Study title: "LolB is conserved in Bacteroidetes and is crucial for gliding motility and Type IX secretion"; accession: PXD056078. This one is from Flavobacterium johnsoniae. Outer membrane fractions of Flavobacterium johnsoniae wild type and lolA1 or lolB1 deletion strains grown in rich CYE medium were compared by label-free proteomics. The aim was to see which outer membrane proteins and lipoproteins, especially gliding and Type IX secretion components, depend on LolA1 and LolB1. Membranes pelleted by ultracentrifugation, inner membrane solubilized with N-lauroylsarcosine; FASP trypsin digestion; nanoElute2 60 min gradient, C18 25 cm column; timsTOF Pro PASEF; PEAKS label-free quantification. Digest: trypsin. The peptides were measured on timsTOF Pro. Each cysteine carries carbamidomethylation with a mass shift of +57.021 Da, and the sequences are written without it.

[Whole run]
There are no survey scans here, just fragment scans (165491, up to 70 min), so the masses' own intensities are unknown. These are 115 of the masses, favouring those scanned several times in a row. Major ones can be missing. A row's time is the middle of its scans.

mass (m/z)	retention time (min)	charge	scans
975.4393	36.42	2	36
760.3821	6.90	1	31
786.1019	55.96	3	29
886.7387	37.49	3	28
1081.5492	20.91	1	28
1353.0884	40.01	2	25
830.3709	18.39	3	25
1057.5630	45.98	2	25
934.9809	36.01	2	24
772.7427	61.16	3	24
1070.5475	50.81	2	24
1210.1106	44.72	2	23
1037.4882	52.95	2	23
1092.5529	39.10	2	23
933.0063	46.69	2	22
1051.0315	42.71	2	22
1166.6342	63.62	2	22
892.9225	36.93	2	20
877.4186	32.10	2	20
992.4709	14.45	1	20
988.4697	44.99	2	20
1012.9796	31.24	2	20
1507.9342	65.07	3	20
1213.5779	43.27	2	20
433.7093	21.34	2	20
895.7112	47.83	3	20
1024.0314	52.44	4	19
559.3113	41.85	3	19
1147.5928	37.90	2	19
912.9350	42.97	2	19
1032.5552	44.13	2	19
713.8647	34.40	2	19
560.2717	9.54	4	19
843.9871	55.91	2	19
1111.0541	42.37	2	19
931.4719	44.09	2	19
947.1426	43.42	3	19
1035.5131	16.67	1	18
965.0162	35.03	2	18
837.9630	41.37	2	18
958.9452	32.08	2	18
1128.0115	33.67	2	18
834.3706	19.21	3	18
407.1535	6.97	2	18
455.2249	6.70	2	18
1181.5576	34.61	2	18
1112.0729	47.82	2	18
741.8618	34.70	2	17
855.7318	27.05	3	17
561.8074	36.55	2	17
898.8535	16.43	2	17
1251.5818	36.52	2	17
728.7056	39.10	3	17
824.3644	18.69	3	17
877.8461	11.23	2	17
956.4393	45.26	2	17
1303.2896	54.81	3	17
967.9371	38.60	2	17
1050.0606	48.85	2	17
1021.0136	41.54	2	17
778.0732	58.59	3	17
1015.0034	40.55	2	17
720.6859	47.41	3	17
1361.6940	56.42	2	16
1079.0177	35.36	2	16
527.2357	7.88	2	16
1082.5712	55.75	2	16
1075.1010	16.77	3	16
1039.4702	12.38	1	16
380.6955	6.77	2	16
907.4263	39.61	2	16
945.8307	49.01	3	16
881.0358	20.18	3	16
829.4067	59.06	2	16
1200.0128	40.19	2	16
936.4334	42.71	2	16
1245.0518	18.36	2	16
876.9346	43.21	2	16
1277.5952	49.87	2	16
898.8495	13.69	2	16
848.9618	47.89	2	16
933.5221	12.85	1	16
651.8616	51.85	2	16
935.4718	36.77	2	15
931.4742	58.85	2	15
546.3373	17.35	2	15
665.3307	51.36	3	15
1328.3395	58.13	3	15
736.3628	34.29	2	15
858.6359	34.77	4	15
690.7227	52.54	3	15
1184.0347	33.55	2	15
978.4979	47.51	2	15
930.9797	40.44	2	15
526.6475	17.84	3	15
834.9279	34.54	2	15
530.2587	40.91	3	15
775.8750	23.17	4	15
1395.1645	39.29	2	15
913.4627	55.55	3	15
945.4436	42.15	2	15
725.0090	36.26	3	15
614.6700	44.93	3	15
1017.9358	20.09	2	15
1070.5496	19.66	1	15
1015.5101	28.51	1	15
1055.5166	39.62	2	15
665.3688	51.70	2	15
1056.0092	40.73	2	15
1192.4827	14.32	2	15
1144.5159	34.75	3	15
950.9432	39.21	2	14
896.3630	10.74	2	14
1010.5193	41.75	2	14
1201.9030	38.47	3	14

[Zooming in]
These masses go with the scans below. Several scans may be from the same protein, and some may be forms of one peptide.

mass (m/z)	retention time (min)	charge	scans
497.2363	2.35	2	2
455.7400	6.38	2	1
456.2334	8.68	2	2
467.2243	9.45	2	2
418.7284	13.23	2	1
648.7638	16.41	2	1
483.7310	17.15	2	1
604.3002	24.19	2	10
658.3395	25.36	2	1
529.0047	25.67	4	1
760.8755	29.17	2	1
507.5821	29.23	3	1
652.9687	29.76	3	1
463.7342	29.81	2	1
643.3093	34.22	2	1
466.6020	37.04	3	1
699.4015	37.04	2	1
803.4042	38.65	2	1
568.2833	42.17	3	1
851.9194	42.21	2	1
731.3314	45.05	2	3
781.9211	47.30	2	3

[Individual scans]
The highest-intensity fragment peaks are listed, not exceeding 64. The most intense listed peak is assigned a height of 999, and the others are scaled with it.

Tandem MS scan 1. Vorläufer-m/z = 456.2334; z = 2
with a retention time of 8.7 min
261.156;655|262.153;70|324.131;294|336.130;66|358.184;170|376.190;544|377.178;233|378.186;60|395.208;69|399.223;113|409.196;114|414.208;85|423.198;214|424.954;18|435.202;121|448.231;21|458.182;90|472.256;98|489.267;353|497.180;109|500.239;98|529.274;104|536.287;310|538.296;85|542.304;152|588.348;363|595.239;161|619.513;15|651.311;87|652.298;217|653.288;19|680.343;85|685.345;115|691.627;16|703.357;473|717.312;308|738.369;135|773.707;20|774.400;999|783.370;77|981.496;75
Candidate peptides:
1) HADVIN[Deamidated]GGK (99%)
From: Glycoside hydrolase family 92 (Fjoh_2358, A5FHD9)
Fragment assignments:
261.156;655 y(3)+|262.153;70 ?|324.131;294 b(3)+|336.130;66 ?|358.184;170 ?|376.190;544 ?|377.178;233 ?|378.186;60 ?|395.208;69 ?|399.223;113 int ADVI|409.196;114 ?|414.208;85 ?|423.198;214 b(4)+|424.954;18 ?|435.202;121 ?|448.231;21 ?|458.182;90 ?|472.256;98 ?|489.267;353 y(5)+|497.180;109 ?|500.239;98 ?|529.274;104 ?|536.287;310 b(5)+|538.296;85 ?|542.304;152 ?|588.348;363 ?|595.239;161 ?|619.513;15 ?|651.311;87 b(6)+|652.298;217 ?|653.288;19 ?|680.343;85 ?|685.345;115 ?|691.627;16 ?|703.357;473 y(7)+|717.312;308 ?|738.369;135 ?|773.707;20 ?|774.400;999 y(8)+|783.370;77 ?|981.496;75 ?

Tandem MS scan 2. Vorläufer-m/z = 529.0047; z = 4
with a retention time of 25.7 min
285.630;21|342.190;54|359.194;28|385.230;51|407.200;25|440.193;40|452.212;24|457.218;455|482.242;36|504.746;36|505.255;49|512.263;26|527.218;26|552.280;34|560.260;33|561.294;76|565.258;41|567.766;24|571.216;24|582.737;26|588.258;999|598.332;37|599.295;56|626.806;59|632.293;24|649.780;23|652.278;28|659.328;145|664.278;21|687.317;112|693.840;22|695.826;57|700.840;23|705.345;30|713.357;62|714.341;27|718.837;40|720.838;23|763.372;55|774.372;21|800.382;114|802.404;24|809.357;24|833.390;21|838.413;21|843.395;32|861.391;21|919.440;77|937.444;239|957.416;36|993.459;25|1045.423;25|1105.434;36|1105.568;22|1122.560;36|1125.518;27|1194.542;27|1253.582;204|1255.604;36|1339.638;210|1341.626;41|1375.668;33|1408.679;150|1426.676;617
Candidate peptides:
1) RNADMVSSMLAHSDQSVHK (99%)
From: Glycoside hydrolase family 92 (Fjoh_2358, A5FHD9)
Fragment assignments:
285.630;21 b(5)-H2O++|342.190;54 b(3)+|359.194;28 ?|385.230;51 ?|407.200;25 ?|440.193;40 b(4)-NH3+|452.212;24 ?|457.218;455 b(4)+|482.242;36 ?|504.746;36 y(9)++|505.255;49 ?|512.263;26 ?|527.218;26 ?|552.280;34 y(10)-H2O++|560.260;33 a(5)+|561.294;76 y(10)++|565.258;41 ?|567.766;24 ?|571.216;24 ?|582.737;26 ?|588.258;999 b(5)+|598.332;37 y(5)+|599.295;56 ?|626.806;59 y(11)++|632.293;24 ?|649.780;23 ?|652.278;28 ?|659.328;145 a(6)+|664.278;21 ?|687.317;112 b(6)+|693.840;22 ?|695.826;57 ?|700.840;23 ?|705.345;30 ?|713.357;62 y(6)+|714.341;27 ?|718.837;40 ?|720.838;23 ?|763.372;55 y(14)++|774.372;21 ?|800.382;114 y(7)+|802.404;24 ?|809.357;24 ?|833.390;21 a(8)+|838.413;21 ?|843.395;32 ?|861.391;21 b(8)+|919.440;77 y(8)-H2O+|937.444;239 y(8)+|957.416;36 ?|993.459;25 ?|1045.423;25 ?|1105.434;36 ?|1105.568;22 ?|1122.560;36 ?|1125.518;27 ?|1194.542;27 ?|1253.582;204 ?|1255.604;36 ?|1339.638;210 y(12)+|1341.626;41 ?|1375.668;33 ?|1408.679;150 y(13)-H2O+|1426.676;617 y(13)+

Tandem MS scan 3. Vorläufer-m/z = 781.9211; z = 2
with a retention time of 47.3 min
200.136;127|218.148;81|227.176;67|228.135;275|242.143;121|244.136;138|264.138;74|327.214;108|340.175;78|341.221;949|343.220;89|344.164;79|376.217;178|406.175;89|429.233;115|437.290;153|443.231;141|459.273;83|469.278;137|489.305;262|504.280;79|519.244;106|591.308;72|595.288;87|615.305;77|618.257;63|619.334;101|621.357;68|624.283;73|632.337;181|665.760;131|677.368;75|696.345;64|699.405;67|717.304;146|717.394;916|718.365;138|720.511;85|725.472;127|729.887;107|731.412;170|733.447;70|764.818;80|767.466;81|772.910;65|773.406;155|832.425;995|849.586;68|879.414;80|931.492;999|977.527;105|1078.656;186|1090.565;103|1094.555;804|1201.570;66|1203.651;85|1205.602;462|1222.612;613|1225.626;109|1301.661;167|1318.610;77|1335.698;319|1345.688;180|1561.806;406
Candidate peptides:
1) NLIQYVDPMIGTAK (99%)
From: Glycoside hydrolase family 92 (Fjoh_2358, A5FHD9)
Fragment assignments:
200.136;127 a(2)+|218.148;81 y(2)+|227.176;67 int LI|228.135;275 b(2)+|242.143;121 ?|244.136;138 ?|264.138;74 ?|327.214;108 ?|340.175;78 ?|341.221;949 b(3)+|343.220;89 ?|344.164;79 ?|376.217;178 y(4)+|406.175;89 ?|429.233;115 ?|437.290;153 ?|443.231;141 ?|459.273;83 ?|469.278;137 b(4)+|489.305;262 y(5)+|504.280;79 int IQYV|519.244;106 ?|591.308;72 ?|595.288;87 ?|615.305;77 b(5)-NH3+|618.257;63 ?|619.334;101 ?|621.357;68 ?|624.283;73 ?|632.337;181 b(5)+|665.760;131 ?|677.368;75 ?|696.345;64 ?|699.405;67 ?|717.304;146 ?|717.394;916 y(7)+|718.365;138 ?|720.511;85 ?|725.472;127 ?|729.887;107 ?|731.412;170 b(6)+|733.447;70 ?|764.818;80 ?|767.466;81 ?|772.910;65 precursor-H2O++|773.406;155 precursor-NH3++|832.425;995 y(8)+|849.586;68 ?|879.414;80 ?|931.492;999 y(9)+|977.527;105 ?|1078.656;186 ?|1090.565;103 ?|1094.555;804 y(10)+|1201.570;66 ?|1203.651;85 ?|1205.602;462 y(11)-NH3+|1222.612;613 y(11)+|1225.626;109 ?|1301.661;167 ?|1318.610;77 ?|1335.698;319 y(12)+|1345.688;180 b(12)+|1561.806;406 ?

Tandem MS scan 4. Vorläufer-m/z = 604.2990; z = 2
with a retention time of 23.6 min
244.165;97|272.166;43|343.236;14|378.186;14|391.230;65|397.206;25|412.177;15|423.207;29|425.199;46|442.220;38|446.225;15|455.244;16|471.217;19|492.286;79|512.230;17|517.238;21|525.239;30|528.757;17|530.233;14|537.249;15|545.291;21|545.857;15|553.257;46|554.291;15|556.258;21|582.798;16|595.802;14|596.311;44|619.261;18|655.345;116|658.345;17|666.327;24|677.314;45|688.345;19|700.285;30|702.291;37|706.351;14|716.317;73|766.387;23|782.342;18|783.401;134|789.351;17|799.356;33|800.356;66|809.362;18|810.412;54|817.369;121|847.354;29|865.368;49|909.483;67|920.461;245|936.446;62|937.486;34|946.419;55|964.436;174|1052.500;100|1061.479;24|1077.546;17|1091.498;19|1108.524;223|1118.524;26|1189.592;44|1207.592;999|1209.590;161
Candidate peptides:
1) VGMHQYTFPK (99%)
From: Glycoside hydrolase family 92 (Fjoh_2358, A5FHD9)
Fragment assignments:
244.165;97 y(2)+|272.166;43 ?|343.236;14 ?|378.186;14 ?|391.230;65 y(3)+|397.206;25 ?|412.177;15 ?|423.207;29 ?|425.199;46 b(4)+|442.220;38 ?|446.225;15 ?|455.244;16 ?|471.217;19 ?|492.286;79 y(4)+|512.230;17 ?|517.238;21 ?|525.239;30 ?|528.757;17 ?|530.233;14 int HQYT|537.249;15 ?|545.291;21 ?|545.857;15 ?|553.257;46 b(5)+|554.291;15 ?|556.258;21 ?|582.798;16 ?|595.802;14 ?|596.311;44 ?|619.261;18 ?|655.345;116 y(5)+|658.345;17 ?|666.327;24 ?|677.314;45 ?|688.345;19 ?|700.285;30 ?|702.291;37 ?|706.351;14 ?|716.317;73 b(6)+|766.387;23 y(6)-NH3+|782.342;18 ?|783.401;134 y(6)+|789.351;17 ?|799.356;33 b(7)-H2O+|800.356;66 ?|809.362;18 ?|810.412;54 ?|817.369;121 b(7)+|847.354;29 ?|865.368;49 ?|909.483;67 ?|920.461;245 y(7)+|936.446;62 ?|937.486;34 ?|946.419;55 b(8)-H2O+|964.436;174 b(8)+|1052.500;100 ?|1061.479;24 b(9)+|1077.546;17 ?|1091.498;19 y(9)-NH3+|1108.524;223 y(9)+|1118.524;26 ?|1189.592;44 ?|1207.592;999 precursor+|1209.590;161 ?

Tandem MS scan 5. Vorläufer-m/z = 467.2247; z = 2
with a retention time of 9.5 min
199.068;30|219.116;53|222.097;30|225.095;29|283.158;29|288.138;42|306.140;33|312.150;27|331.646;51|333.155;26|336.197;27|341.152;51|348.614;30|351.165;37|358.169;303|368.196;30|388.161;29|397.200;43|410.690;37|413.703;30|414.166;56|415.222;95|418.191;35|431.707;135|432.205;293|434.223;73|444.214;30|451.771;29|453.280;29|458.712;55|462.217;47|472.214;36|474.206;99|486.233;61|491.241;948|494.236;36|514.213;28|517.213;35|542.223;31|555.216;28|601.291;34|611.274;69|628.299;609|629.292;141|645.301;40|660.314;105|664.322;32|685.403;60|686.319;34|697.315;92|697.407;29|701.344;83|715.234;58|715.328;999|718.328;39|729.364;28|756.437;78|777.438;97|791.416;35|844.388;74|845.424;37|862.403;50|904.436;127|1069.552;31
Candidate peptides:
1) AFSHGCVR (99%)
From: Murein L,D-transpeptidase YcbB/YkuD (SAMN05444388_102545, A0A1M5JI62)
Fragment assignments:
199.068;30 ?|219.116;53 b(2)+|222.097;30 ?|225.095;29 ?|283.158;29 ?|288.138;42 b(3)-H2O+|306.140;33 b(3)+|312.150;27 ?|331.646;51 ?|333.155;26 ?|336.197;27 ?|341.152;51 ?|348.614;30 ?|351.165;37 ?|358.169;303 y(6)++|368.196;30 ?|388.161;29 ?|397.200;43 ?|410.690;37 ?|413.703;30 ?|414.166;56 ?|415.222;95 ?|418.191;35 ?|431.707;135 y(7)++|432.205;293 ?|434.223;73 y(3)+|444.214;30 ?|451.771;29 ?|453.280;29 ?|458.712;55 precursor-NH3++|462.217;47 ?|472.214;36 ?|474.206;99 y(4)-NH3+|486.233;61 ?|491.241;948 y(4)+|494.236;36 ?|514.213;28 ?|517.213;35 ?|542.223;31 ?|555.216;28 ?|601.291;34 ?|611.274;69 y(5)-NH3+|628.299;609 y(5)+|629.292;141 ?|645.301;40 ?|660.314;105 ?|664.322;32 ?|685.403;60 ?|686.319;34 ?|697.315;92 y(6)-H2O+|697.407;29 ?|701.344;83 ?|715.234;58 ?|715.328;999 y(6)+|718.328;39 ?|729.364;28 ?|756.437;78 ?|777.438;97 ?|791.416;35 ?|844.388;74 y(7)-H2O+|845.424;37 ?|862.403;50 y(7)+|904.436;127 ?|1069.552;31 ?

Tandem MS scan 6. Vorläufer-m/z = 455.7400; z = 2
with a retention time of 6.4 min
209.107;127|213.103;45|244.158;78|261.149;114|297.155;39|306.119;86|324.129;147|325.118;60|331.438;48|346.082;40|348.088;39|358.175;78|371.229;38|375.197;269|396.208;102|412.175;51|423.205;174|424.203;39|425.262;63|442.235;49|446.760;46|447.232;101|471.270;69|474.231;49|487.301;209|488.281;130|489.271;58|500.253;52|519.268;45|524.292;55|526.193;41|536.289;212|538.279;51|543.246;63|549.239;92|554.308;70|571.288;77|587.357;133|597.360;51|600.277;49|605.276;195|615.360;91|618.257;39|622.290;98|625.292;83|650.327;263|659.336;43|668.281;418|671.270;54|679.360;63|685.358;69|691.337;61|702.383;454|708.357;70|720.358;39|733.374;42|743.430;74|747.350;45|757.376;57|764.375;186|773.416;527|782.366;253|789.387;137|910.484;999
Compared with scan 1, the neutral mass is about 0.99 Da lighter. Shared peaks include that scan's b(3)+, b(4)+ and b(5)+. Shifted by that mass: scan 1's b(6)+ to 650.33, y(5)+ to 488.28, y(7)+ to 702.38, y(8)+ to 773.42.
Candidate peptides:
1) HADVINGGK (99%)
From: Glycoside hydrolase family 92 (Fjoh_2358, A5FHD9)
Fragment assignments:
209.107;127 b(2)+|213.103;45 ?|244.158;78 ?|261.149;114 ?|297.155;39 ?|306.119;86 b(3)-H2O+|324.129;147 b(3)+|325.118;60 ?|331.438;48 ?|346.082;40 ?|348.088;39 ?|358.175;78 y(4)-NH3+|371.229;38 ?|375.197;269 y(4)+|396.208;102 ?|412.175;51 ?|423.205;174 b(4)+|424.203;39 ?|425.262;63 ?|442.235;49 int DVIN|446.760;46 ?|447.232;101 precursor-NH3++|471.270;69 ?|474.231;49 ?|487.301;209 ?|488.281;130 y(5)+|489.271;58 ?|500.253;52 ?|519.268;45 ?|524.292;55 ?|526.193;41 ?|536.289;212 b(5)+|538.279;51 ?|543.246;63 ?|549.239;92 ?|554.308;70 ?|571.288;77 ?|587.357;133 y(6)+|597.360;51 ?|600.277;49 ?|605.276;195 ?|615.360;91 ?|618.257;39 ?|622.290;98 ?|625.292;83 ?|650.327;263 b(6)+|659.336;43 ?|668.281;418 ?|671.270;54 ?|679.360;63 ?|685.358;69 y(7)-NH3+|691.337;61 ?|702.383;454 y(7)+|708.357;70 ?|720.358;39 ?|733.374;42 ?|743.430;74 ?|747.350;45 b(8)-NH3+|757.376;57 ?|764.375;186 b(8)+|773.416;527 y(8)+|782.366;253 ?|789.387;137 ?|910.484;999 precursor+

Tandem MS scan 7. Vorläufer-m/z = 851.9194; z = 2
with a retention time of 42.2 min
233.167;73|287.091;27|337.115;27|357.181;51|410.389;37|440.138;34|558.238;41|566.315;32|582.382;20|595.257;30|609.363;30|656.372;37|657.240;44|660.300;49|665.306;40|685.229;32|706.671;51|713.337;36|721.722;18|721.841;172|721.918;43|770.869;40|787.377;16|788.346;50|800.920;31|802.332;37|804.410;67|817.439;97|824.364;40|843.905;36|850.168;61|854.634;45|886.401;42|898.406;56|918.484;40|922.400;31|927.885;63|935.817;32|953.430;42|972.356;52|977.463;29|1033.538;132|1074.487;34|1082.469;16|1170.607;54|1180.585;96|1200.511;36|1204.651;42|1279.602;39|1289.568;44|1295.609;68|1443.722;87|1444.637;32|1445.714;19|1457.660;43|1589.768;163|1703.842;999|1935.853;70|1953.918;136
Candidate peptides:
1) LFFDFDTNEGEKIK (90%)
From: Glycoside hydrolase family 92 (Fjoh_2358, A5FHD9)
Fragment assignments:
233.167;73 a(2)+|287.091;27 ?|337.115;27 ?|357.181;51 ?|410.389;37 ?|440.138;34 ?|558.238;41 ?|566.315;32 ?|582.382;20 ?|595.257;30 ?|609.363;30 ?|656.372;37 ?|657.240;44 ?|660.300;49 ?|665.306;40 ?|685.229;32 ?|706.671;51 ?|713.337;36 y(12)-NH3++|721.722;18 ?|721.841;172 y(12)++|721.918;43 ?|770.869;40 ?|787.377;16 ?|788.346;50 ?|800.920;31 ?|802.332;37 ?|804.410;67 ?|817.439;97 y(7)+|824.364;40 ?|843.905;36 ?|850.168;61 ?|854.634;45 ?|886.401;42 b(7)+|898.406;56 ?|918.484;40 y(8)+|922.400;31 ?|927.885;63 ?|935.817;32 ?|953.430;42 ?|972.356;52 ?|977.463;29 ?|1033.538;132 ?|1074.487;34 ?|1082.469;16 ?|1170.607;54 ?|1180.585;96 y(10)+|1200.511;36 ?|1204.651;42 ?|1279.602;39 ?|1289.568;44 ?|1295.609;68 y(11)+|1443.722;87 ?|1444.637;32 ?|1445.714;19 ?|1457.660;43 ?|1589.768;163 y(13)+|1703.842;999 ?|1935.853;70 ?|1953.918;136 ?

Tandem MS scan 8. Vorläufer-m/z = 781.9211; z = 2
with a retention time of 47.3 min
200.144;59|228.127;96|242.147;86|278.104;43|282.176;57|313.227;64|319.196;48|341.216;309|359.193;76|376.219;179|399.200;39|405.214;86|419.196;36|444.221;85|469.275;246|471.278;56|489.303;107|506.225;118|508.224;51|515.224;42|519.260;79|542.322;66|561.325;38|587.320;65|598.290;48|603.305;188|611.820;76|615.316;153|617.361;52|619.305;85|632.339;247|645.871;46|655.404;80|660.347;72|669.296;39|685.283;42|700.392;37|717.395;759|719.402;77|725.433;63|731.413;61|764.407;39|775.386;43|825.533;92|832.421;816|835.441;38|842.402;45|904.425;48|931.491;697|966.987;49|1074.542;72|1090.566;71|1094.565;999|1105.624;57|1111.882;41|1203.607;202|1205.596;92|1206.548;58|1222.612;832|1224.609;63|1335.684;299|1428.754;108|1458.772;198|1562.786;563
The same precursor as scan 3 and at about the same time. Recurring here: that scan's y(4)+, y(5)+, y(7)+, y(8)+, y(9)+, y(10)+, y(11)+ and y(12)+.
Candidate peptides:
1) NLIQYVDPMIGTAK (99%)
From: Glycoside hydrolase family 92 (Fjoh_2358, A5FHD9)
Fragment assignments:
200.144;59 ?|228.127;96 ?|242.147;86 ?|278.104;43 ?|282.176;57 ?|313.227;64 a(3)+|319.196;48 y(3)+|341.216;309 b(3)+|359.193;76 y(4)-NH3+|376.219;179 y(4)+|399.200;39 ?|405.214;86 int IQY|419.196;36 ?|444.221;85 ?|469.275;246 b(4)+|471.278;56 ?|489.303;107 y(5)+|506.225;118 int QYVD|508.224;51 ?|515.224;42 ?|519.260;79 ?|542.322;66 ?|561.325;38 ?|587.320;65 ?|598.290;48 ?|603.305;188 y(11)-NH3++|611.820;76 y(11)++|615.316;153 b(5)-NH3+|617.361;52 ?|619.305;85 ?|632.339;247 b(5)+|645.871;46 ?|655.404;80 ?|660.347;72 ?|669.296;39 ?|685.283;42 ?|700.392;37 ?|717.395;759 y(7)+|719.402;77 ?|725.433;63 ?|731.413;61 b(6)+|764.407;39 ?|775.386;43 ?|825.533;92 ?|832.421;816 y(8)+|835.441;38 ?|842.402;45 ?|904.425;48 ?|931.491;697 y(9)+|966.987;49 ?|1074.542;72 b(9)+|1090.566;71 ?|1094.565;999 y(10)+|1105.624;57 ?|1111.882;41 ?|1203.607;202 ?|1205.596;92 y(11)-NH3+|1206.548;58 ?|1222.612;832 y(11)+|1224.609;63 ?|1335.684;299 y(12)+|1428.754;108 ?|1458.772;198 ?|1562.786;563 ?

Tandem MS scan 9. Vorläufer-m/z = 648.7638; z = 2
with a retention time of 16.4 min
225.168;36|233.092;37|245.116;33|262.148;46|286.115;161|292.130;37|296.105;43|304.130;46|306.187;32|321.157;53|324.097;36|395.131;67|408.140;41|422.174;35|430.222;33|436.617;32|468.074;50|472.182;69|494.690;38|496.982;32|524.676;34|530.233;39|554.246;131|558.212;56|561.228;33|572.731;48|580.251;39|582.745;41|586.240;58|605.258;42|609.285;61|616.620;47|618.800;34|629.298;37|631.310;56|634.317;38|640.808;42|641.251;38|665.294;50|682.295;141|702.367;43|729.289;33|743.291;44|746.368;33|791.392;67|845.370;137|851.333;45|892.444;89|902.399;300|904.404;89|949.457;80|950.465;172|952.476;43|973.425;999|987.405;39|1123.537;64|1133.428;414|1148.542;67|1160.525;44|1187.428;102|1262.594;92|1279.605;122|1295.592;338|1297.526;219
Candidate peptides:
1) YCAGYQYEDK (99%)
From: Glycoside hydrolase family 92 (Fjoh_2358, A5FHD9)
Fragment assignments:
225.168;36 ?|233.092;37 ?|245.116;33 y(2)-NH3+|262.148;46 ?|286.115;161 ?|292.130;37 int AGY|296.105;43 a(2)+|304.130;46 ?|306.187;32 ?|321.157;53 ?|324.097;36 b(2)+|395.131;67 b(3)+|408.140;41 int YED|422.174;35 ?|430.222;33 ?|436.617;32 ?|468.074;50 ?|472.182;69 ?|494.690;38 ?|496.982;32 ?|524.676;34 ?|530.233;39 ?|554.246;131 y(4)+|558.212;56 ?|561.228;33 ?|572.731;48 ?|580.251;39 ?|582.745;41 ?|586.240;58 ?|605.258;42 ?|609.285;61 ?|616.620;47 ?|618.800;34 ?|629.298;37 ?|631.310;56 ?|634.317;38 ?|640.808;42 ?|641.251;38 ?|665.294;50 ?|682.295;141 y(5)+|702.367;43 ?|729.289;33 ?|743.291;44 b(6)+|746.368;33 ?|791.392;67 ?|845.370;137 y(6)+|851.333;45 ?|892.444;89 ?|902.399;300 y(7)+|904.404;89 ?|949.457;80 ?|950.465;172 ?|952.476;43 ?|973.425;999 y(8)+|987.405;39 ?|1123.537;64 ?|1133.428;414 ?|1148.542;67 ?|1160.525;44 ?|1187.428;102 ?|1262.594;92 ?|1279.605;122 ?|1295.592;338 ?|1297.526;219 ?

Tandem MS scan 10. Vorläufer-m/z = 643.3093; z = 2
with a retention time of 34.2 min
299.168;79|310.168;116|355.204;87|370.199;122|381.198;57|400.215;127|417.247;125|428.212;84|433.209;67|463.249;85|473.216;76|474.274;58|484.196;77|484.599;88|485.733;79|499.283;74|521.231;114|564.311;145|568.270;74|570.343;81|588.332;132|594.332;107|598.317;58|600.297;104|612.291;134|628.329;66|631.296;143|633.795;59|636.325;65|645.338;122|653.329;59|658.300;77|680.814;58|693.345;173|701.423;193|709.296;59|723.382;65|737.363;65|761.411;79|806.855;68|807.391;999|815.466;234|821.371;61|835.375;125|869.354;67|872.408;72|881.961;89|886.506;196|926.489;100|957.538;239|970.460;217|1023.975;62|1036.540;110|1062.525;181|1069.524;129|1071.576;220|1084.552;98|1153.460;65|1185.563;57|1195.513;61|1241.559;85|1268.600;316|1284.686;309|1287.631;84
Candidate peptides:
1) TDVYNEFIER (99%)
From: Glycoside hydrolase family 92 (Fjoh_2358, A5FHD9)
Fragment assignments:
299.168;79 ?|310.168;116 ?|355.204;87 ?|370.199;122 ?|381.198;57 ?|400.215;127 y(3)-NH3+|417.247;125 y(3)+|428.212;84 ?|433.209;67 ?|463.249;85 ?|473.216;76 ?|474.274;58 ?|484.196;77 ?|484.599;88 ?|485.733;79 y(7)++|499.283;74 ?|521.231;114 ?|564.311;145 y(4)+|568.270;74 ?|570.343;81 ?|588.332;132 ?|594.332;107 ?|598.317;58 ?|600.297;104 ?|612.291;134 ?|628.329;66 ?|631.296;143 ?|633.795;59 ?|636.325;65 ?|645.338;122 ?|653.329;59 ?|658.300;77 ?|680.814;58 ?|693.345;173 y(5)+|701.423;193 ?|709.296;59 ?|723.382;65 ?|737.363;65 ?|761.411;79 ?|806.855;68 ?|807.391;999 y(6)+|815.466;234 ?|821.371;61 ?|835.375;125 ?|869.354;67 b(7)+|872.408;72 ?|881.961;89 ?|886.506;196 ?|926.489;100 ?|957.538;239 ?|970.460;217 y(7)+|1023.975;62 ?|1036.540;110 ?|1062.525;181 ?|1069.524;129 y(8)+|1071.576;220 ?|1084.552;98 ?|1153.460;65 ?|1185.563;57 ?|1195.513;61 ?|1241.559;85 ?|1268.600;316 ?|1284.686;309 ?|1287.631;84 ?

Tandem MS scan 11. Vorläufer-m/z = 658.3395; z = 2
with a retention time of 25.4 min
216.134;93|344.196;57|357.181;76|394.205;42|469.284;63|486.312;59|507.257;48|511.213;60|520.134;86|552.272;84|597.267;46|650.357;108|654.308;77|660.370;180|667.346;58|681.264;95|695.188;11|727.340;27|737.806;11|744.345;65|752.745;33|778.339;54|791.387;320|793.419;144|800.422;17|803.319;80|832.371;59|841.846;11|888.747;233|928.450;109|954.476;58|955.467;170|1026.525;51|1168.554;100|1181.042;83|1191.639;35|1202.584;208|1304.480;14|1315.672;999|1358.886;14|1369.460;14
Candidate peptides:
1) ITFYMSSKPNK (80%)
From: Glycoside hydrolase family 92 (Fjoh_2358, A5FHD9), if the peptide is right
Fragment assignments:
216.134;93 ?|344.196;57 b(3)-H2O+|357.181;76 ?|394.205;42 ?|469.284;63 y(4)-NH3+|486.312;59 y(4)+|507.257;48 b(4)-H2O+|511.213;60 ?|520.134;86 ?|552.272;84 ?|597.267;46 ?|650.357;108 ?|654.308;77 ?|660.370;180 y(6)+|667.346;58 ?|681.264;95 ?|695.188;11 ?|727.340;27 ?|737.806;11 ?|744.345;65 ?|752.745;33 ?|778.339;54 ?|791.387;320 ?|793.419;144 ?|800.422;17 ?|803.319;80 ?|832.371;59 ?|841.846;11 ?|888.747;233 ?|928.450;109 ?|954.476;58 y(8)+|955.467;170 ?|1026.525;51 ?|1168.554;100 ?|1181.042;83 ?|1191.639;35 ?|1202.584;208 y(10)+|1304.480;14 ?|1315.672;999 precursor+|1358.886;14 ?|1369.460;14 ?

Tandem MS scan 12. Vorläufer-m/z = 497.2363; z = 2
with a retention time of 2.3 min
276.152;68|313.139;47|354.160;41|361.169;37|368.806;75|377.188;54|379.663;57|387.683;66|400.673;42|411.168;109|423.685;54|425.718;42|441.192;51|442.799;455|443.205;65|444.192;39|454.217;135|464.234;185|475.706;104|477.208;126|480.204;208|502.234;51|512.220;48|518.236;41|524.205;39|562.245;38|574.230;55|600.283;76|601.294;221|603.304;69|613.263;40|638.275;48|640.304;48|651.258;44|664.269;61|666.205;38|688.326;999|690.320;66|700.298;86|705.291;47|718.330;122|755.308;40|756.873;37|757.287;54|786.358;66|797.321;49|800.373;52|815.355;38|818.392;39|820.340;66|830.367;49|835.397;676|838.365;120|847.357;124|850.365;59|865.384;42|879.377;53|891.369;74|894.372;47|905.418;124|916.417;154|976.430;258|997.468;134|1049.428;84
Candidate peptides:
1) SAFSHSTEK (99%)
From: Glycoside hydrolase family 92 (Fjoh_2358, A5FHD9)
Fragment assignments:
276.152;68 y(2)+|313.139;47 ?|354.160;41 ?|361.169;37 ?|368.806;75 ?|377.188;54 ?|379.663;57 ?|387.683;66 ?|400.673;42 ?|411.168;109 ?|423.685;54 ?|425.718;42 ?|441.192;51 ?|442.799;455 ?|443.205;65 int AFSH|444.192;39 ?|454.217;135 ?|464.234;185 y(4)+|475.706;104 ?|477.208;126 ?|480.204;208 ?|502.234;51 ?|512.220;48 b(5)-H2O+|518.236;41 ?|524.205;39 ?|562.245;38 ?|574.230;55 ?|600.283;76 ?|601.294;221 y(5)+|603.304;69 ?|613.263;40 ?|638.275;48 ?|640.304;48 ?|651.258;44 ?|664.269;61 ?|666.205;38 ?|688.326;999 y(6)+|690.320;66 ?|700.298;86 b(7)-H2O+|705.291;47 ?|718.330;122 ?|755.308;40 ?|756.873;37 ?|757.287;54 ?|786.358;66 ?|797.321;49 ?|800.373;52 ?|815.355;38 ?|818.392;39 ?|820.340;66 ?|830.367;49 ?|835.397;676 y(7)+|838.365;120 ?|847.357;124 b(8)+|850.365;59 ?|865.384;42 ?|879.377;53 ?|891.369;74 ?|894.372;47 ?|905.418;124 ?|916.417;154 ?|976.430;258 ?|997.468;134 ?|1049.428;84 ?

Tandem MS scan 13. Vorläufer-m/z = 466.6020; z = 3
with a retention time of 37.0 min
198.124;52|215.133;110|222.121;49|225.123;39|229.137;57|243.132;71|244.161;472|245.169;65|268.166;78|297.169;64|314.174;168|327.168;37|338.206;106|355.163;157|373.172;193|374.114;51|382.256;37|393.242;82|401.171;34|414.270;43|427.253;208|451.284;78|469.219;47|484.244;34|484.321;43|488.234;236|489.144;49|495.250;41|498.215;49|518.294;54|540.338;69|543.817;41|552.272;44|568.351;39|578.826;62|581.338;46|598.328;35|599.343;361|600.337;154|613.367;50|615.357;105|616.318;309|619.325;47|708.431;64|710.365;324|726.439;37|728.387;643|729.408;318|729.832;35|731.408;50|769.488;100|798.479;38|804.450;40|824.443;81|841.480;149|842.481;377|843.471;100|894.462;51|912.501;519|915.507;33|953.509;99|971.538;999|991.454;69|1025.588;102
Candidate peptides:
1) ELAIEILKEDPK (99%)
From: Murein L,D-transpeptidase YcbB/YkuD (SAMN05444388_102545, A0A1M5JI62)
Fragment assignments:
198.124;52 ?|215.133;110 ?|222.121;49 ?|225.123;39 b(2)-H2O+|229.137;57 ?|243.132;71 b(2)+|244.161;472 y(2)+|245.169;65 ?|268.166;78 ?|297.169;64 ?|314.174;168 b(3)+|327.168;37 ?|338.206;106 ?|355.163;157 ?|373.172;193 int KED|374.114;51 ?|382.256;37 ?|393.242;82 ?|401.171;34 ?|414.270;43 ?|427.253;208 b(4)+|451.284;78 ?|469.219;47 ?|484.244;34 ?|484.321;43 ?|488.234;236 y(4)+|489.144;49 ?|495.250;41 ?|498.215;49 ?|518.294;54 ?|540.338;69 ?|543.817;41 ?|552.272;44 ?|568.351;39 ?|578.826;62 ?|581.338;46 ?|598.328;35 y(5)-H2O+|599.343;361 ?|600.337;154 ?|613.367;50 ?|615.357;105 ?|616.318;309 y(5)+|619.325;47 ?|708.431;64 ?|710.365;324 ?|726.439;37 ?|728.387;643 ?|729.408;318 y(6)+|729.832;35 ?|731.408;50 ?|769.488;100 ?|798.479;38 ?|804.450;40 ?|824.443;81 ?|841.480;149 ?|842.481;377 y(7)+|843.471;100 ?|894.462;51 ?|912.501;519 ?|915.507;33 ?|953.509;99 y(8)-H2O+|971.538;999 y(8)+|991.454;69 ?|1025.588;102 ?

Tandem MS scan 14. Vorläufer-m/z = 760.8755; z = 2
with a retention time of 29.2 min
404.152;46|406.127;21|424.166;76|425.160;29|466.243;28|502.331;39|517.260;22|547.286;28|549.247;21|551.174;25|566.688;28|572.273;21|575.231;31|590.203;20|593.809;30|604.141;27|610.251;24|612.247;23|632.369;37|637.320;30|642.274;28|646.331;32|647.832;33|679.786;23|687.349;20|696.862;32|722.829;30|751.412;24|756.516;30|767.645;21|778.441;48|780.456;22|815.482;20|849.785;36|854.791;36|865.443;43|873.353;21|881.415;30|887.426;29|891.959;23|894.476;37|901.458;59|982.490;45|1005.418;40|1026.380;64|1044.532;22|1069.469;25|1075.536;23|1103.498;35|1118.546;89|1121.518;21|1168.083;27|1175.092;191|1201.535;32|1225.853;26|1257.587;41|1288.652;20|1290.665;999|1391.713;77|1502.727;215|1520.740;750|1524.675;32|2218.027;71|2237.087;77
Candidate peptides:
1) ETPNWDFEQVKK (90%)
From: Glycoside hydrolase family 92 (Fjoh_2358, A5FHD9)
Fragment assignments:
404.152;46 ?|406.127;21 ?|424.166;76 ?|425.160;29 b(4)-NH3+|466.243;28 ?|502.331;39 y(4)+|517.260;22 ?|547.286;28 ?|549.247;21 ?|551.174;25 ?|566.688;28 ?|572.273;21 ?|575.231;31 ?|590.203;20 ?|593.809;30 ?|604.141;27 ?|610.251;24 b(5)-H2O+|612.247;23 ?|632.369;37 ?|637.320;30 y(10)-NH3++|642.274;28 ?|646.331;32 ?|647.832;33 ?|679.786;23 ?|687.349;20 y(11)-H2O++|696.862;32 ?|722.829;30 ?|751.412;24 ?|756.516;30 ?|767.645;21 ?|778.441;48 y(6)+|780.456;22 ?|815.482;20 ?|849.785;36 ?|854.791;36 ?|865.443;43 ?|873.353;21 b(7)-NH3+|881.415;30 ?|887.426;29 ?|891.959;23 ?|894.476;37 ?|901.458;59 ?|982.490;45 ?|1005.418;40 ?|1026.380;64 ?|1044.532;22 ?|1069.469;25 ?|1075.536;23 ?|1103.498;35 ?|1118.546;89 ?|1121.518;21 ?|1168.083;27 ?|1175.092;191 ?|1201.535;32 ?|1225.853;26 ?|1257.587;41 ?|1288.652;20 ?|1290.665;999 y(10)+|1391.713;77 y(11)+|1502.727;215 ?|1520.740;750 precursor+|1524.675;32 ?|2218.027;71 ?|2237.087;77 ?

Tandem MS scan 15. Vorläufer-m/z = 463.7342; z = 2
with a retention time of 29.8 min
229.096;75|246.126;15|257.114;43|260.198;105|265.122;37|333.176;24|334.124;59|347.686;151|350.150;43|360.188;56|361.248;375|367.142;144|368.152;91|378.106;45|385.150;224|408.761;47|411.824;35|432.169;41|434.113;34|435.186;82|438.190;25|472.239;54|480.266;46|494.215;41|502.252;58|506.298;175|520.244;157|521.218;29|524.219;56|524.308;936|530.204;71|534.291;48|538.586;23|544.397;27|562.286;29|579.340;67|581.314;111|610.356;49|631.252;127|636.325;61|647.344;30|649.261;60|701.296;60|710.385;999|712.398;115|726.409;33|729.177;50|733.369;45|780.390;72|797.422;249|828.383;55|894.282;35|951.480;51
Candidate peptides:
1) ESWYTLK (50%)
2) ESWYTIK (50%)
The sequence fits with Ile and with Leu.
From: Murein L,D-transpeptidase YcbB/YkuD (SAMN05444388_102545, A0A1M5JI62)
Fragment assignments under the best match:
229.096;75 ?|246.126;15 ?|257.114;43 ?|260.198;105 y(2)+|265.122;37 ?|333.176;24 ?|334.124;59 ?|347.686;151 ?|350.150;43 int WY|360.188;56 ?|361.248;375 y(3)+|367.142;144 ?|368.152;91 ?|378.106;45 ?|385.150;224 b(3)-H2O+|408.761;47 ?|411.824;35 ?|432.169;41 ?|434.113;34 ?|435.186;82 ?|438.190;25 ?|472.239;54 ?|480.266;46 ?|494.215;41 ?|502.252;58 ?|506.298;175 y(4)-H2O+|520.244;157 ?|521.218;29 ?|524.219;56 ?|524.308;936 y(4)+|530.204;71 ?|534.291;48 ?|538.586;23 ?|544.397;27 ?|562.286;29 ?|579.340;67 ?|581.314;111 ?|610.356;49 ?|631.252;127 ?|636.325;61 ?|647.344;30 ?|649.261;60 b(5)-H2O+|701.296;60 ?|710.385;999 y(5)+|712.398;115 ?|726.409;33 ?|729.177;50 ?|733.369;45 ?|780.390;72 y(6)-NH3+|797.422;249 y(6)+|828.383;55 ?|894.282;35 ?|951.480;51 ?

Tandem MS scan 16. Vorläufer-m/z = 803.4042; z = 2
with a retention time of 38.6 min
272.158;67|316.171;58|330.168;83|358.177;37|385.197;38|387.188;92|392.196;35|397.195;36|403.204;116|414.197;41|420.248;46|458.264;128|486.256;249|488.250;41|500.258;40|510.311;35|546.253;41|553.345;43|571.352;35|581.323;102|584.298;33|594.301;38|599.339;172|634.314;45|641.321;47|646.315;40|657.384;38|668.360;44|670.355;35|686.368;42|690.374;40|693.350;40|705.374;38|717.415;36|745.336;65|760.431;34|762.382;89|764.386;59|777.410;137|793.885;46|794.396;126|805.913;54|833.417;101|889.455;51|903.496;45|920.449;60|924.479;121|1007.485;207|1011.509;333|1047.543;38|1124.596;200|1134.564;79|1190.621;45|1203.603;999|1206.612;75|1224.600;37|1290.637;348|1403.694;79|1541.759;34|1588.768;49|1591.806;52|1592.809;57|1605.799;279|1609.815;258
Candidate peptides:
1) MALSPVSSAGALENMK (99%)
From: Glycoside hydrolase family 92 (Fjoh_2358, A5FHD9)
Fragment assignments:
272.158;67 ?|316.171;58 b(3)+|330.168;83 ?|358.177;37 ?|385.197;38 b(4)-H2O+|387.188;92 ?|392.196;35 y(3)+|397.195;36 ?|403.204;116 b(4)+|414.197;41 ?|420.248;46 ?|458.264;128 ?|486.256;249 ?|488.250;41 ?|500.258;40 b(5)+|510.311;35 ?|546.253;41 ?|553.345;43 ?|571.352;35 ?|581.323;102 ?|584.298;33 ?|594.301;38 ?|599.339;172 ?|634.314;45 y(5)+|641.321;47 ?|646.315;40 ?|657.384;38 ?|668.360;44 ?|670.355;35 ?|686.368;42 ?|690.374;40 ?|693.350;40 y(14)-H2O++|705.374;38 ?|717.415;36 ?|745.336;65 ?|760.431;34 ?|762.382;89 y(7)+|764.386;59 ?|777.410;137 ?|793.885;46 ?|794.396;126 precursor-H2O++|805.913;54 ?|833.417;101 y(8)+|889.455;51 ?|903.496;45 ?|920.449;60 y(9)+|924.479;121 ?|1007.485;207 y(10)+|1011.509;333 ?|1047.543;38 ?|1124.596;200 ?|1134.564;79 ?|1190.621;45 ?|1203.603;999 y(12)+|1206.612;75 ?|1224.600;37 ?|1290.637;348 y(13)+|1403.694;79 ?|1541.759;34 ?|1588.768;49 ?|1591.806;52 ?|1592.809;57 ?|1605.799;279 precursor+|1609.815;258 ?

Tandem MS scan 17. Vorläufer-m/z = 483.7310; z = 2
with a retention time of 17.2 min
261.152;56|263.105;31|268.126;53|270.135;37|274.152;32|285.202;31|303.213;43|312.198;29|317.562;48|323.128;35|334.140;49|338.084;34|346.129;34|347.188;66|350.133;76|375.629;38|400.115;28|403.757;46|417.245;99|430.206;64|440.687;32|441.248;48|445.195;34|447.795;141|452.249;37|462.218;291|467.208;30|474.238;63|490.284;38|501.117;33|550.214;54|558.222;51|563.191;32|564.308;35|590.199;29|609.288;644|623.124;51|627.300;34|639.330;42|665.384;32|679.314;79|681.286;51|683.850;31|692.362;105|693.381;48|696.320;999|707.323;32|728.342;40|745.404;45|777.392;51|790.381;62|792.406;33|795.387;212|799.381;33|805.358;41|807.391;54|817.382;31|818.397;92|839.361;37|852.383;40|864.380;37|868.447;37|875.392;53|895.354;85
Candidate peptides:
1) GNVSFDAEK (99%)
From: Glycoside hydrolase family 92 (Fjoh_2358, A5FHD9)
Fragment assignments:
261.152;56 ?|263.105;31 ?|268.126;53 ?|270.135;37 ?|274.152;32 ?|285.202;31 ?|303.213;43 ?|312.198;29 ?|317.562;48 ?|323.128;35 ?|334.140;49 int FDA|338.084;34 ?|346.129;34 ?|347.188;66 y(3)+|350.133;76 int SFD|375.629;38 ?|400.115;28 ?|403.757;46 ?|417.245;99 ?|430.206;64 ?|440.687;32 ?|441.248;48 ?|445.195;34 y(4)-NH3+|447.795;141 ?|452.249;37 ?|462.218;291 y(4)+|467.208;30 ?|474.238;63 ?|490.284;38 ?|501.117;33 ?|550.214;54 ?|558.222;51 ?|563.191;32 ?|564.308;35 ?|590.199;29 ?|609.288;644 y(5)+|623.124;51 ?|627.300;34 ?|639.330;42 ?|665.384;32 ?|679.314;79 ?|681.286;51 ?|683.850;31 ?|692.362;105 ?|693.381;48 ?|696.320;999 y(6)+|707.323;32 ?|728.342;40 ?|745.404;45 ?|777.392;51 ?|790.381;62 ?|792.406;33 ?|795.387;212 y(7)+|799.381;33 ?|805.358;41 ?|807.391;54 ?|817.382;31 ?|818.397;92 ?|839.361;37 ?|852.383;40 ?|864.380;37 ?|868.447;37 ?|875.392;53 ?|895.354;85 ?

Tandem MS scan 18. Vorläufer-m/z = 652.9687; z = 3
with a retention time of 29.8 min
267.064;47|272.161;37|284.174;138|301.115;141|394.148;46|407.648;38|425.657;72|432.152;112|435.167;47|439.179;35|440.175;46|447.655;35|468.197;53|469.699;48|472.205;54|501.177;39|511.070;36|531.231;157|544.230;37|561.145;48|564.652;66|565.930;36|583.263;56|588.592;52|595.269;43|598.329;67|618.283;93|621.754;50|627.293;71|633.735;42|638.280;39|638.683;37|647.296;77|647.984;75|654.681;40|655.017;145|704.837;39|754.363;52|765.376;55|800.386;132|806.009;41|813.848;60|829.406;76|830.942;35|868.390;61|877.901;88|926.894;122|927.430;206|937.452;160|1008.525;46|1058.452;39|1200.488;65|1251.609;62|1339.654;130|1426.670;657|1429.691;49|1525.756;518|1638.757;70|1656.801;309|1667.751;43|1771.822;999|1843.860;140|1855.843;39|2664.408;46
Relative to scan 2, this peptide measures about 156.11 Da lighter. Shared peaks include scan 2's y(5)+, y(7)+, y(8)+, y(12)+ and y(13)+. Shifted by that mass: scan 2's b(4)+ to 301.12 (b(3)+ here), b(5)+ to 432.15 (b(4)+ here).
Candidate peptides:
1) NADMVSSMLAHSDQSVHK (99%)
From: Glycoside hydrolase family 92 (Fjoh_2358, A5FHD9)
Fragment assignments:
267.064;47 ?|272.161;37 ?|284.174;138 y(2)+|301.115;141 b(3)+|394.148;46 ?|407.648;38 ?|425.657;72 ?|432.152;112 b(4)+|435.167;47 ?|439.179;35 ?|440.175;46 ?|447.655;35 ?|468.197;53 ?|469.699;48 ?|472.205;54 ?|501.177;39 ?|511.070;36 ?|531.231;157 b(5)+|544.230;37 ?|561.145;48 ?|564.652;66 ?|565.930;36 ?|583.263;56 ?|588.592;52 ?|595.269;43 ?|598.329;67 y(5)+|618.283;93 ?|621.754;50 ?|627.293;71 ?|633.735;42 ?|638.280;39 ?|638.683;37 ?|647.296;77 precursor-NH3+++|647.984;75 ?|654.681;40 ?|655.017;145 ?|704.837;39 y(13)-H2O++|754.363;52 y(14)-H2O++|765.376;55 ?|800.386;132 y(7)+|806.009;41 ?|813.848;60 ?|829.406;76 ?|830.942;35 ?|868.390;61 ?|877.901;88 y(16)-NH3++|926.894;122 ?|927.430;206 ?|937.452;160 y(8)+|1008.525;46 ?|1058.452;39 ?|1200.488;65 ?|1251.609;62 ?|1339.654;130 y(12)+|1426.670;657 y(13)+|1429.691;49 ?|1525.756;518 y(14)+|1638.757;70 y(15)-H2O+|1656.801;309 y(15)+|1667.751;43 ?|1771.822;999 y(16)+|1843.860;140 ?|1855.843;39 ?|2664.408;46 ?

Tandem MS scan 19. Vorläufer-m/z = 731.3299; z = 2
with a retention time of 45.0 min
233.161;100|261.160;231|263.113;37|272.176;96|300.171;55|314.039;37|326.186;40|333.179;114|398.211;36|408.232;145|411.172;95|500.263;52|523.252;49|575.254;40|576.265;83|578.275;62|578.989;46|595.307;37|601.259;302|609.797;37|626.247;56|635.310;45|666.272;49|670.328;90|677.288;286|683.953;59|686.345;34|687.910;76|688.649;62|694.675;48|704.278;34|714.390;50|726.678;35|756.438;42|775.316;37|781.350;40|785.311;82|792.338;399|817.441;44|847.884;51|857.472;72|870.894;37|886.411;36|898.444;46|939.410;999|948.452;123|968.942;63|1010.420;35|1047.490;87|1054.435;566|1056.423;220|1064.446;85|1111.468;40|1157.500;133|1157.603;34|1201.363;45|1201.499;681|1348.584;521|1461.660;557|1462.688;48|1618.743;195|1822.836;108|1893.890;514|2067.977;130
Relative to scan 7, the neutral mass is about 241.18 Da lighter. The peaks in common include scan 7's b(7)+. Moved by the same mass, divided by the ion's charge: that scan's y(7)+ to 576.27 (y(5)+ here), y(10)+ to 939.41 (y(8)+ here), y(11)+ to 1054.44 (y(9)+ here), y(12)++ to 601.26 (y(10)++ here), y(13)+ to 1348.58 (y(11)+ here).
Candidate peptides:
1) LFFDFDTNEGEK (99%)
From: Glycoside hydrolase family 92 (Fjoh_2358, A5FHD9)
Fragment assignments:
233.161;100 a(2)+|261.160;231 b(2)+|263.113;37 ?|272.176;96 ?|300.171;55 ?|314.039;37 ?|326.186;40 ?|333.179;114 y(3)+|398.211;36 ?|408.232;145 b(3)+|411.172;95 ?|500.263;52 ?|523.252;49 b(4)+|575.254;40 ?|576.265;83 y(5)+|578.275;62 ?|578.989;46 ?|595.307;37 ?|601.259;302 y(10)++|609.797;37 ?|626.247;56 ?|635.310;45 ?|666.272;49 y(11)-NH3++|670.328;90 b(5)+|677.288;286 ?|683.953;59 ?|686.345;34 ?|687.910;76 ?|688.649;62 ?|694.675;48 ?|704.278;34 ?|714.390;50 ?|726.678;35 ?|756.438;42 ?|775.316;37 y(7)-NH3+|781.350;40 ?|785.311;82 ?|792.338;399 y(7)+|817.441;44 ?|847.884;51 ?|857.472;72 ?|870.894;37 ?|886.411;36 b(7)+|898.444;46 ?|939.410;999 y(8)+|948.452;123 ?|968.942;63 ?|1010.420;35 ?|1047.490;87 ?|1054.435;566 y(9)+|1056.423;220 ?|1064.446;85 ?|1111.468;40 b(9)-H2O+|1157.500;133 ?|1157.603;34 ?|1201.363;45 ?|1201.499;681 y(10)+|1348.584;521 y(11)+|1461.660;557 precursor+|1462.688;48 ?|1618.743;195 ?|1822.836;108 ?|1893.890;514 ?|2067.977;130 ?

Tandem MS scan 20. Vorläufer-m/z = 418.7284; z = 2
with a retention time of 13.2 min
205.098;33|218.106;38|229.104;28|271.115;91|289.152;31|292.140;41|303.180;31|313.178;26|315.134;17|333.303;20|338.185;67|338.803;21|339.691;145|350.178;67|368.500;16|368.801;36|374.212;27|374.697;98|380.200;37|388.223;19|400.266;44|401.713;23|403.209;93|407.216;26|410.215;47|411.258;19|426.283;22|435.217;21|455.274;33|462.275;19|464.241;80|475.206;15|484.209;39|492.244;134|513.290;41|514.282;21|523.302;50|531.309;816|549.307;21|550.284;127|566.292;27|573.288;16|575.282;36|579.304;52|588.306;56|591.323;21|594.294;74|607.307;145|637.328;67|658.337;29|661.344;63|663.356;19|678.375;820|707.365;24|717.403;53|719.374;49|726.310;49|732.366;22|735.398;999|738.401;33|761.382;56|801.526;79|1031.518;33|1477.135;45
Candidate peptides:
1) TGFMRPK (98%)
From: Glycoside hydrolase family 92 (Fjoh_2358, A5FHD9)
Fragment assignments:
205.098;33 int GF|218.106;38 ?|229.104;28 ?|271.115;91 ?|289.152;31 ?|292.140;41 ?|303.180;31 ?|313.178;26 ?|315.134;17 ?|333.303;20 ?|338.185;67 ?|338.803;21 ?|339.691;145 y(5)++|350.178;67 ?|368.500;16 ?|368.801;36 ?|374.212;27 ?|374.697;98 ?|380.200;37 ?|388.223;19 ?|400.266;44 y(3)+|401.713;23 ?|403.209;93 ?|407.216;26 ?|410.215;47 precursor-NH3++|411.258;19 ?|426.283;22 ?|435.217;21 int FMR|455.274;33 ?|462.275;19 ?|464.241;80 ?|475.206;15 ?|484.209;39 ?|492.244;134 ?|513.290;41 ?|514.282;21 y(4)-NH3+|523.302;50 ?|531.309;816 y(4)+|549.307;21 ?|550.284;127 ?|566.292;27 ?|573.288;16 ?|575.282;36 ?|579.304;52 ?|588.306;56 ?|591.323;21 ?|594.294;74 ?|607.307;145 ?|637.328;67 ?|658.337;29 ?|661.344;63 y(5)-NH3+|663.356;19 ?|678.375;820 y(5)+|707.365;24 ?|717.403;53 ?|719.374;49 ?|726.310;49 ?|732.366;22 ?|735.398;999 y(6)+|738.401;33 ?|761.382;56 ?|801.526;79 ?|1031.518;33 ?|1477.135;45 ?

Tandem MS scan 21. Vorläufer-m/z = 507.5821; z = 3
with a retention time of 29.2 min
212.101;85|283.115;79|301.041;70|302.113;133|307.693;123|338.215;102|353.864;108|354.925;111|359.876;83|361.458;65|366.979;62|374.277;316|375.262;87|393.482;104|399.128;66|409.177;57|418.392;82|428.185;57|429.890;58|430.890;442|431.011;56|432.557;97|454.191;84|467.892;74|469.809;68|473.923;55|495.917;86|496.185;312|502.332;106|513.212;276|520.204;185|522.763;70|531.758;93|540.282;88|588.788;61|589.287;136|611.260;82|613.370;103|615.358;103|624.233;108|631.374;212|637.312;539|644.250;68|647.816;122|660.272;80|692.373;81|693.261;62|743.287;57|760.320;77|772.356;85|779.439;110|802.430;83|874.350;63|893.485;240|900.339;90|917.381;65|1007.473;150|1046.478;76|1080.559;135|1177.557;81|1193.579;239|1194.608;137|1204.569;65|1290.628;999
Candidate peptides:
1) ETPNWDFEQVKK (99%)
From: Glycoside hydrolase family 92 (Fjoh_2358, A5FHD9)
Fragment assignments:
212.101;85 ?|283.115;79 ?|301.041;70 ?|302.113;133 ?|307.693;123 ?|338.215;102 ?|353.864;108 ?|354.925;111 ?|359.876;83 ?|361.458;65 ?|366.979;62 ?|374.277;316 y(3)+|375.262;87 ?|393.482;104 ?|399.128;66 ?|409.177;57 ?|418.392;82 ?|428.185;57 ?|429.890;58 ?|430.890;442 ?|431.011;56 ?|432.557;97 ?|454.191;84 ?|467.892;74 ?|469.809;68 ?|473.923;55 ?|495.917;86 ?|496.185;312 ?|502.332;106 y(4)+|513.212;276 ?|520.204;185 int DFEQ|522.763;70 ?|531.758;93 y(8)-NH3++|540.282;88 y(8)++|588.788;61 y(9)-NH3++|589.287;136 ?|611.260;82 ?|613.370;103 y(5)-H2O+|615.358;103 ?|624.233;108 ?|631.374;212 y(5)+|637.312;539 y(10)-NH3++|644.250;68 ?|647.816;122 ?|660.272;80 int PNWDF|692.373;81 ?|693.261;62 ?|743.287;57 b(6)+|760.320;77 ?|772.356;85 ?|779.439;110 ?|802.430;83 ?|874.350;63 ?|893.485;240 y(7)+|900.339;90 ?|917.381;65 ?|1007.473;150 ?|1046.478;76 ?|1080.559;135 ?|1177.557;81 ?|1193.579;239 y(9)+|1194.608;137 ?|1204.569;65 ?|1290.628;999 y(10)+

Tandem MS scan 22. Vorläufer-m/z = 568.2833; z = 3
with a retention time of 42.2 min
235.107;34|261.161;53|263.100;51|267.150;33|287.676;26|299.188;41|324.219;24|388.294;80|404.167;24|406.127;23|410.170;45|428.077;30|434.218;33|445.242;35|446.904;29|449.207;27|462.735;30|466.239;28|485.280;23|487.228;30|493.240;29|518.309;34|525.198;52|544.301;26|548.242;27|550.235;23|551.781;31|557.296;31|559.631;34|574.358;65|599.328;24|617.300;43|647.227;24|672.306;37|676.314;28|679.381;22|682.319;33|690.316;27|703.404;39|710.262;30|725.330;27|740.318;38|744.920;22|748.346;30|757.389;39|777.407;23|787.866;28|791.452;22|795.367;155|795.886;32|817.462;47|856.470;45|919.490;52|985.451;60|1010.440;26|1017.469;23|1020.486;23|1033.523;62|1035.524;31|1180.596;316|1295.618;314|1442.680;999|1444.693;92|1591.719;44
Relative to scan 19, this peptide measures about 241.18 Da heavier. Shared peaks include that scan's b(2)+. Moved by the same mass: that scan's y(3)+ to 574.36 (y(5)+ here), y(7)+ to 1033.52 (y(9)+ here), y(8)+ to 1180.60 (y(10)+ here), y(9)+ to 1295.62 (y(11)+ here), y(10)+ to 1442.68 (y(12)+ here).
Candidate peptides:
1) LFFDFDTNEGEKIK (99%)
From: Glycoside hydrolase family 92 (Fjoh_2358, A5FHD9)
Fragment assignments:
235.107;34 ?|261.161;53 b(2)+|263.100;51 ?|267.150;33 ?|287.676;26 ?|299.188;41 ?|324.219;24 ?|388.294;80 y(3)+|404.167;24 ?|406.127;23 ?|410.170;45 int FFD|428.077;30 ?|434.218;33 ?|445.242;35 ?|446.904;29 ?|449.207;27 ?|462.735;30 ?|466.239;28 ?|485.280;23 ?|487.228;30 ?|493.240;29 ?|518.309;34 ?|525.198;52 int FDFD|544.301;26 ?|548.242;27 ?|550.235;23 ?|551.781;31 ?|557.296;31 ?|559.631;34 ?|574.358;65 y(5)+|599.328;24 ?|617.300;43 ?|647.227;24 ?|672.306;37 ?|676.314;28 ?|679.381;22 ?|682.319;33 ?|690.316;27 ?|703.404;39 y(6)+|710.262;30 ?|725.330;27 ?|740.318;38 ?|744.920;22 ?|748.346;30 ?|757.389;39 ?|777.407;23 ?|787.866;28 ?|791.452;22 ?|795.367;155 ?|795.886;32 ?|817.462;47 ?|856.470;45 ?|919.490;52 ?|985.451;60 ?|1010.440;26 ?|1017.469;23 ?|1020.486;23 ?|1033.523;62 y(9)+|1035.524;31 ?|1180.596;316 y(10)+|1295.618;314 y(11)+|1442.680;999 y(12)+|1444.693;92 ?|1591.719;44 ?

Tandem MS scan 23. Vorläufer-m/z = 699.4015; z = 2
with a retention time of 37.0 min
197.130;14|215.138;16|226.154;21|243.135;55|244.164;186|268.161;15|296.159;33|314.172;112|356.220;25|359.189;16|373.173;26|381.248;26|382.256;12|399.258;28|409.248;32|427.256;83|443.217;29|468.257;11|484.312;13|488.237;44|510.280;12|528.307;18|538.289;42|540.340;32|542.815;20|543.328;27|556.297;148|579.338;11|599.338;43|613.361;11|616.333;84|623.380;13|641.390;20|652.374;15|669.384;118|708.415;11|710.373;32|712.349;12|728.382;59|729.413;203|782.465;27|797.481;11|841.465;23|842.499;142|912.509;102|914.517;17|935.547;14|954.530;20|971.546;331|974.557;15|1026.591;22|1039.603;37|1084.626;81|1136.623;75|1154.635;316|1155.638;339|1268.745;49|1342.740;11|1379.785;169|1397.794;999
Same neutral mass as scan 13, in a different charge state and at about the same time. Recurring here: scan 13's b(3)+, b(4)+, y(2)+, y(4)+, y(5)+, y(6)+, y(7)+ and y(8)+.
Candidate peptides:
1) ELAIEILKEDPK (99%)
From: Murein L,D-transpeptidase YcbB/YkuD (SAMN05444388_102545, A0A1M5JI62)
Fragment assignments:
197.130;14 ?|215.138;16 a(2)+|226.154;21 y(2)-H2O+|243.135;55 b(2)+|244.164;186 y(2)+|268.161;15 ?|296.159;33 b(3)-H2O+|314.172;112 b(3)+|356.220;25 int IEI|359.189;16 y(3)+|373.173;26 int KED|381.248;26 ?|382.256;12 ?|399.258;28 a(4)+|409.248;32 b(4)-H2O+|427.256;83 b(4)+|443.217;29 ?|468.257;11 ?|484.312;13 int EILK|488.237;44 y(4)+|510.280;12 ?|528.307;18 a(5)+|538.289;42 b(5)-H2O+|540.340;32 ?|542.815;20 y(9)++|543.328;27 ?|556.297;148 b(5)+|579.338;11 ?|599.338;43 ?|613.361;11 ?|616.333;84 y(5)+|623.380;13 ?|641.390;20 a(6)+|652.374;15 ?|669.384;118 b(6)+|708.415;11 ?|710.373;32 ?|712.349;12 ?|728.382;59 ?|729.413;203 y(6)+|782.465;27 b(7)+|797.481;11 ?|841.465;23 ?|842.499;142 y(7)+|912.509;102 ?|914.517;17 ?|935.547;14 ?|954.530;20 y(8)-NH3+|971.546;331 y(8)+|974.557;15 ?|1026.591;22 ?|1039.603;37 b(9)+|1084.626;81 y(9)+|1136.623;75 b(10)-H2O+|1154.635;316 b(10)+|1155.638;339 b(10)+ isotope|1268.745;49 y(11)+|1342.740;11 ?|1379.785;169 ?|1397.794;999 precursor+

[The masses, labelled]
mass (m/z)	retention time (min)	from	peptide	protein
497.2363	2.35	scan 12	SAFSHSTEK	Glycoside hydrolase family 92 (A5FHD9)
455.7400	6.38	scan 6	HADVINGGK	Glycoside hydrolase family 92 (A5FHD9)
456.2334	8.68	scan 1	HADVIN[Deamidated]GGK	Glycoside hydrolase family 92 (A5FHD9)
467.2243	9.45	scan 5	AFSHGCVR	Murein L,D-transpeptidase YcbB/YkuD (A0A1M5JI62)
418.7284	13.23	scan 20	TGFMRPK	Glycoside hydrolase family 92 (A5FHD9)
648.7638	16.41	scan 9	YCAGYQYEDK	Glycoside hydrolase family 92 (A5FHD9)
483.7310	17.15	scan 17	GNVSFDAEK	Glycoside hydrolase family 92 (A5FHD9)
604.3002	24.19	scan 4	VGMHQYTFPK	Glycoside hydrolase family 92 (A5FHD9)
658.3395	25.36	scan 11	ITFYMSSKPNK (uncertain)	Glycoside hydrolase family 92 (A5FHD9), if the peptide is right
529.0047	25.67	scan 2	RNADMVSSMLAHSDQSVHK	Glycoside hydrolase family 92 (A5FHD9)
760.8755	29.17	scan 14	ETPNWDFEQVKK	Glycoside hydrolase family 92 (A5FHD9)
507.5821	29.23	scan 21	ETPNWDFEQVKK	Glycoside hydrolase family 92 (A5FHD9)
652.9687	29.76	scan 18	NADMVSSMLAHSDQSVHK	Glycoside hydrolase family 92 (A5FHD9)
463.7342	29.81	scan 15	ESWYTLK (I or L uncertain)	Murein L,D-transpeptidase YcbB/YkuD (A0A1M5JI62)
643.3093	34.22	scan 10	TDVYNEFIER	Glycoside hydrolase family 92 (A5FHD9)
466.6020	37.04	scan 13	ELAIEILKEDPK	Murein L,D-transpeptidase YcbB/YkuD (A0A1M5JI62)
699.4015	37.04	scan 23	ELAIEILKEDPK	Murein L,D-transpeptidase YcbB/YkuD (A0A1M5JI62)
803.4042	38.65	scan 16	MALSPVSSAGALENMK	Glycoside hydrolase family 92 (A5FHD9)
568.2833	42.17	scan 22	LFFDFDTNEGEKIK	Glycoside hydrolase family 92 (A5FHD9)
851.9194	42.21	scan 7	LFFDFDTNEGEKIK	Glycoside hydrolase family 92 (A5FHD9)
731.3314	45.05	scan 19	LFFDFDTNEGEK	Glycoside hydrolase family 92 (A5FHD9)
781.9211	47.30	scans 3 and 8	NLIQYVDPMIGTAK	Glycoside hydrolase family 92 (A5FHD9)

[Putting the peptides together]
- Scans 1, 2, 3, 4, 6, 7, 8, 9, 10, 12, 14, 16, 17, 18, 19, 20, 21 and 22: 14 peptides of Glycoside hydrolase family 92 (Fjoh_2358, A5FHD9). These scans cover residues 34-47, 86-95, 141-149, 174-183, 278-291, 294-309, 311-322, 408-426, 457-465, 523-532, 544-550 and 754-762 of its 778 residues. Scan 11 may belong here too.
- Scans 5, 13, 15 and 23: 3 peptides of Murein L,D-transpeptidase YcbB/YkuD (SAMN05444388_102545, A0A1M5JI62). These scans cover residues 438-445, 451-462 and 477-483 of its 523 residues.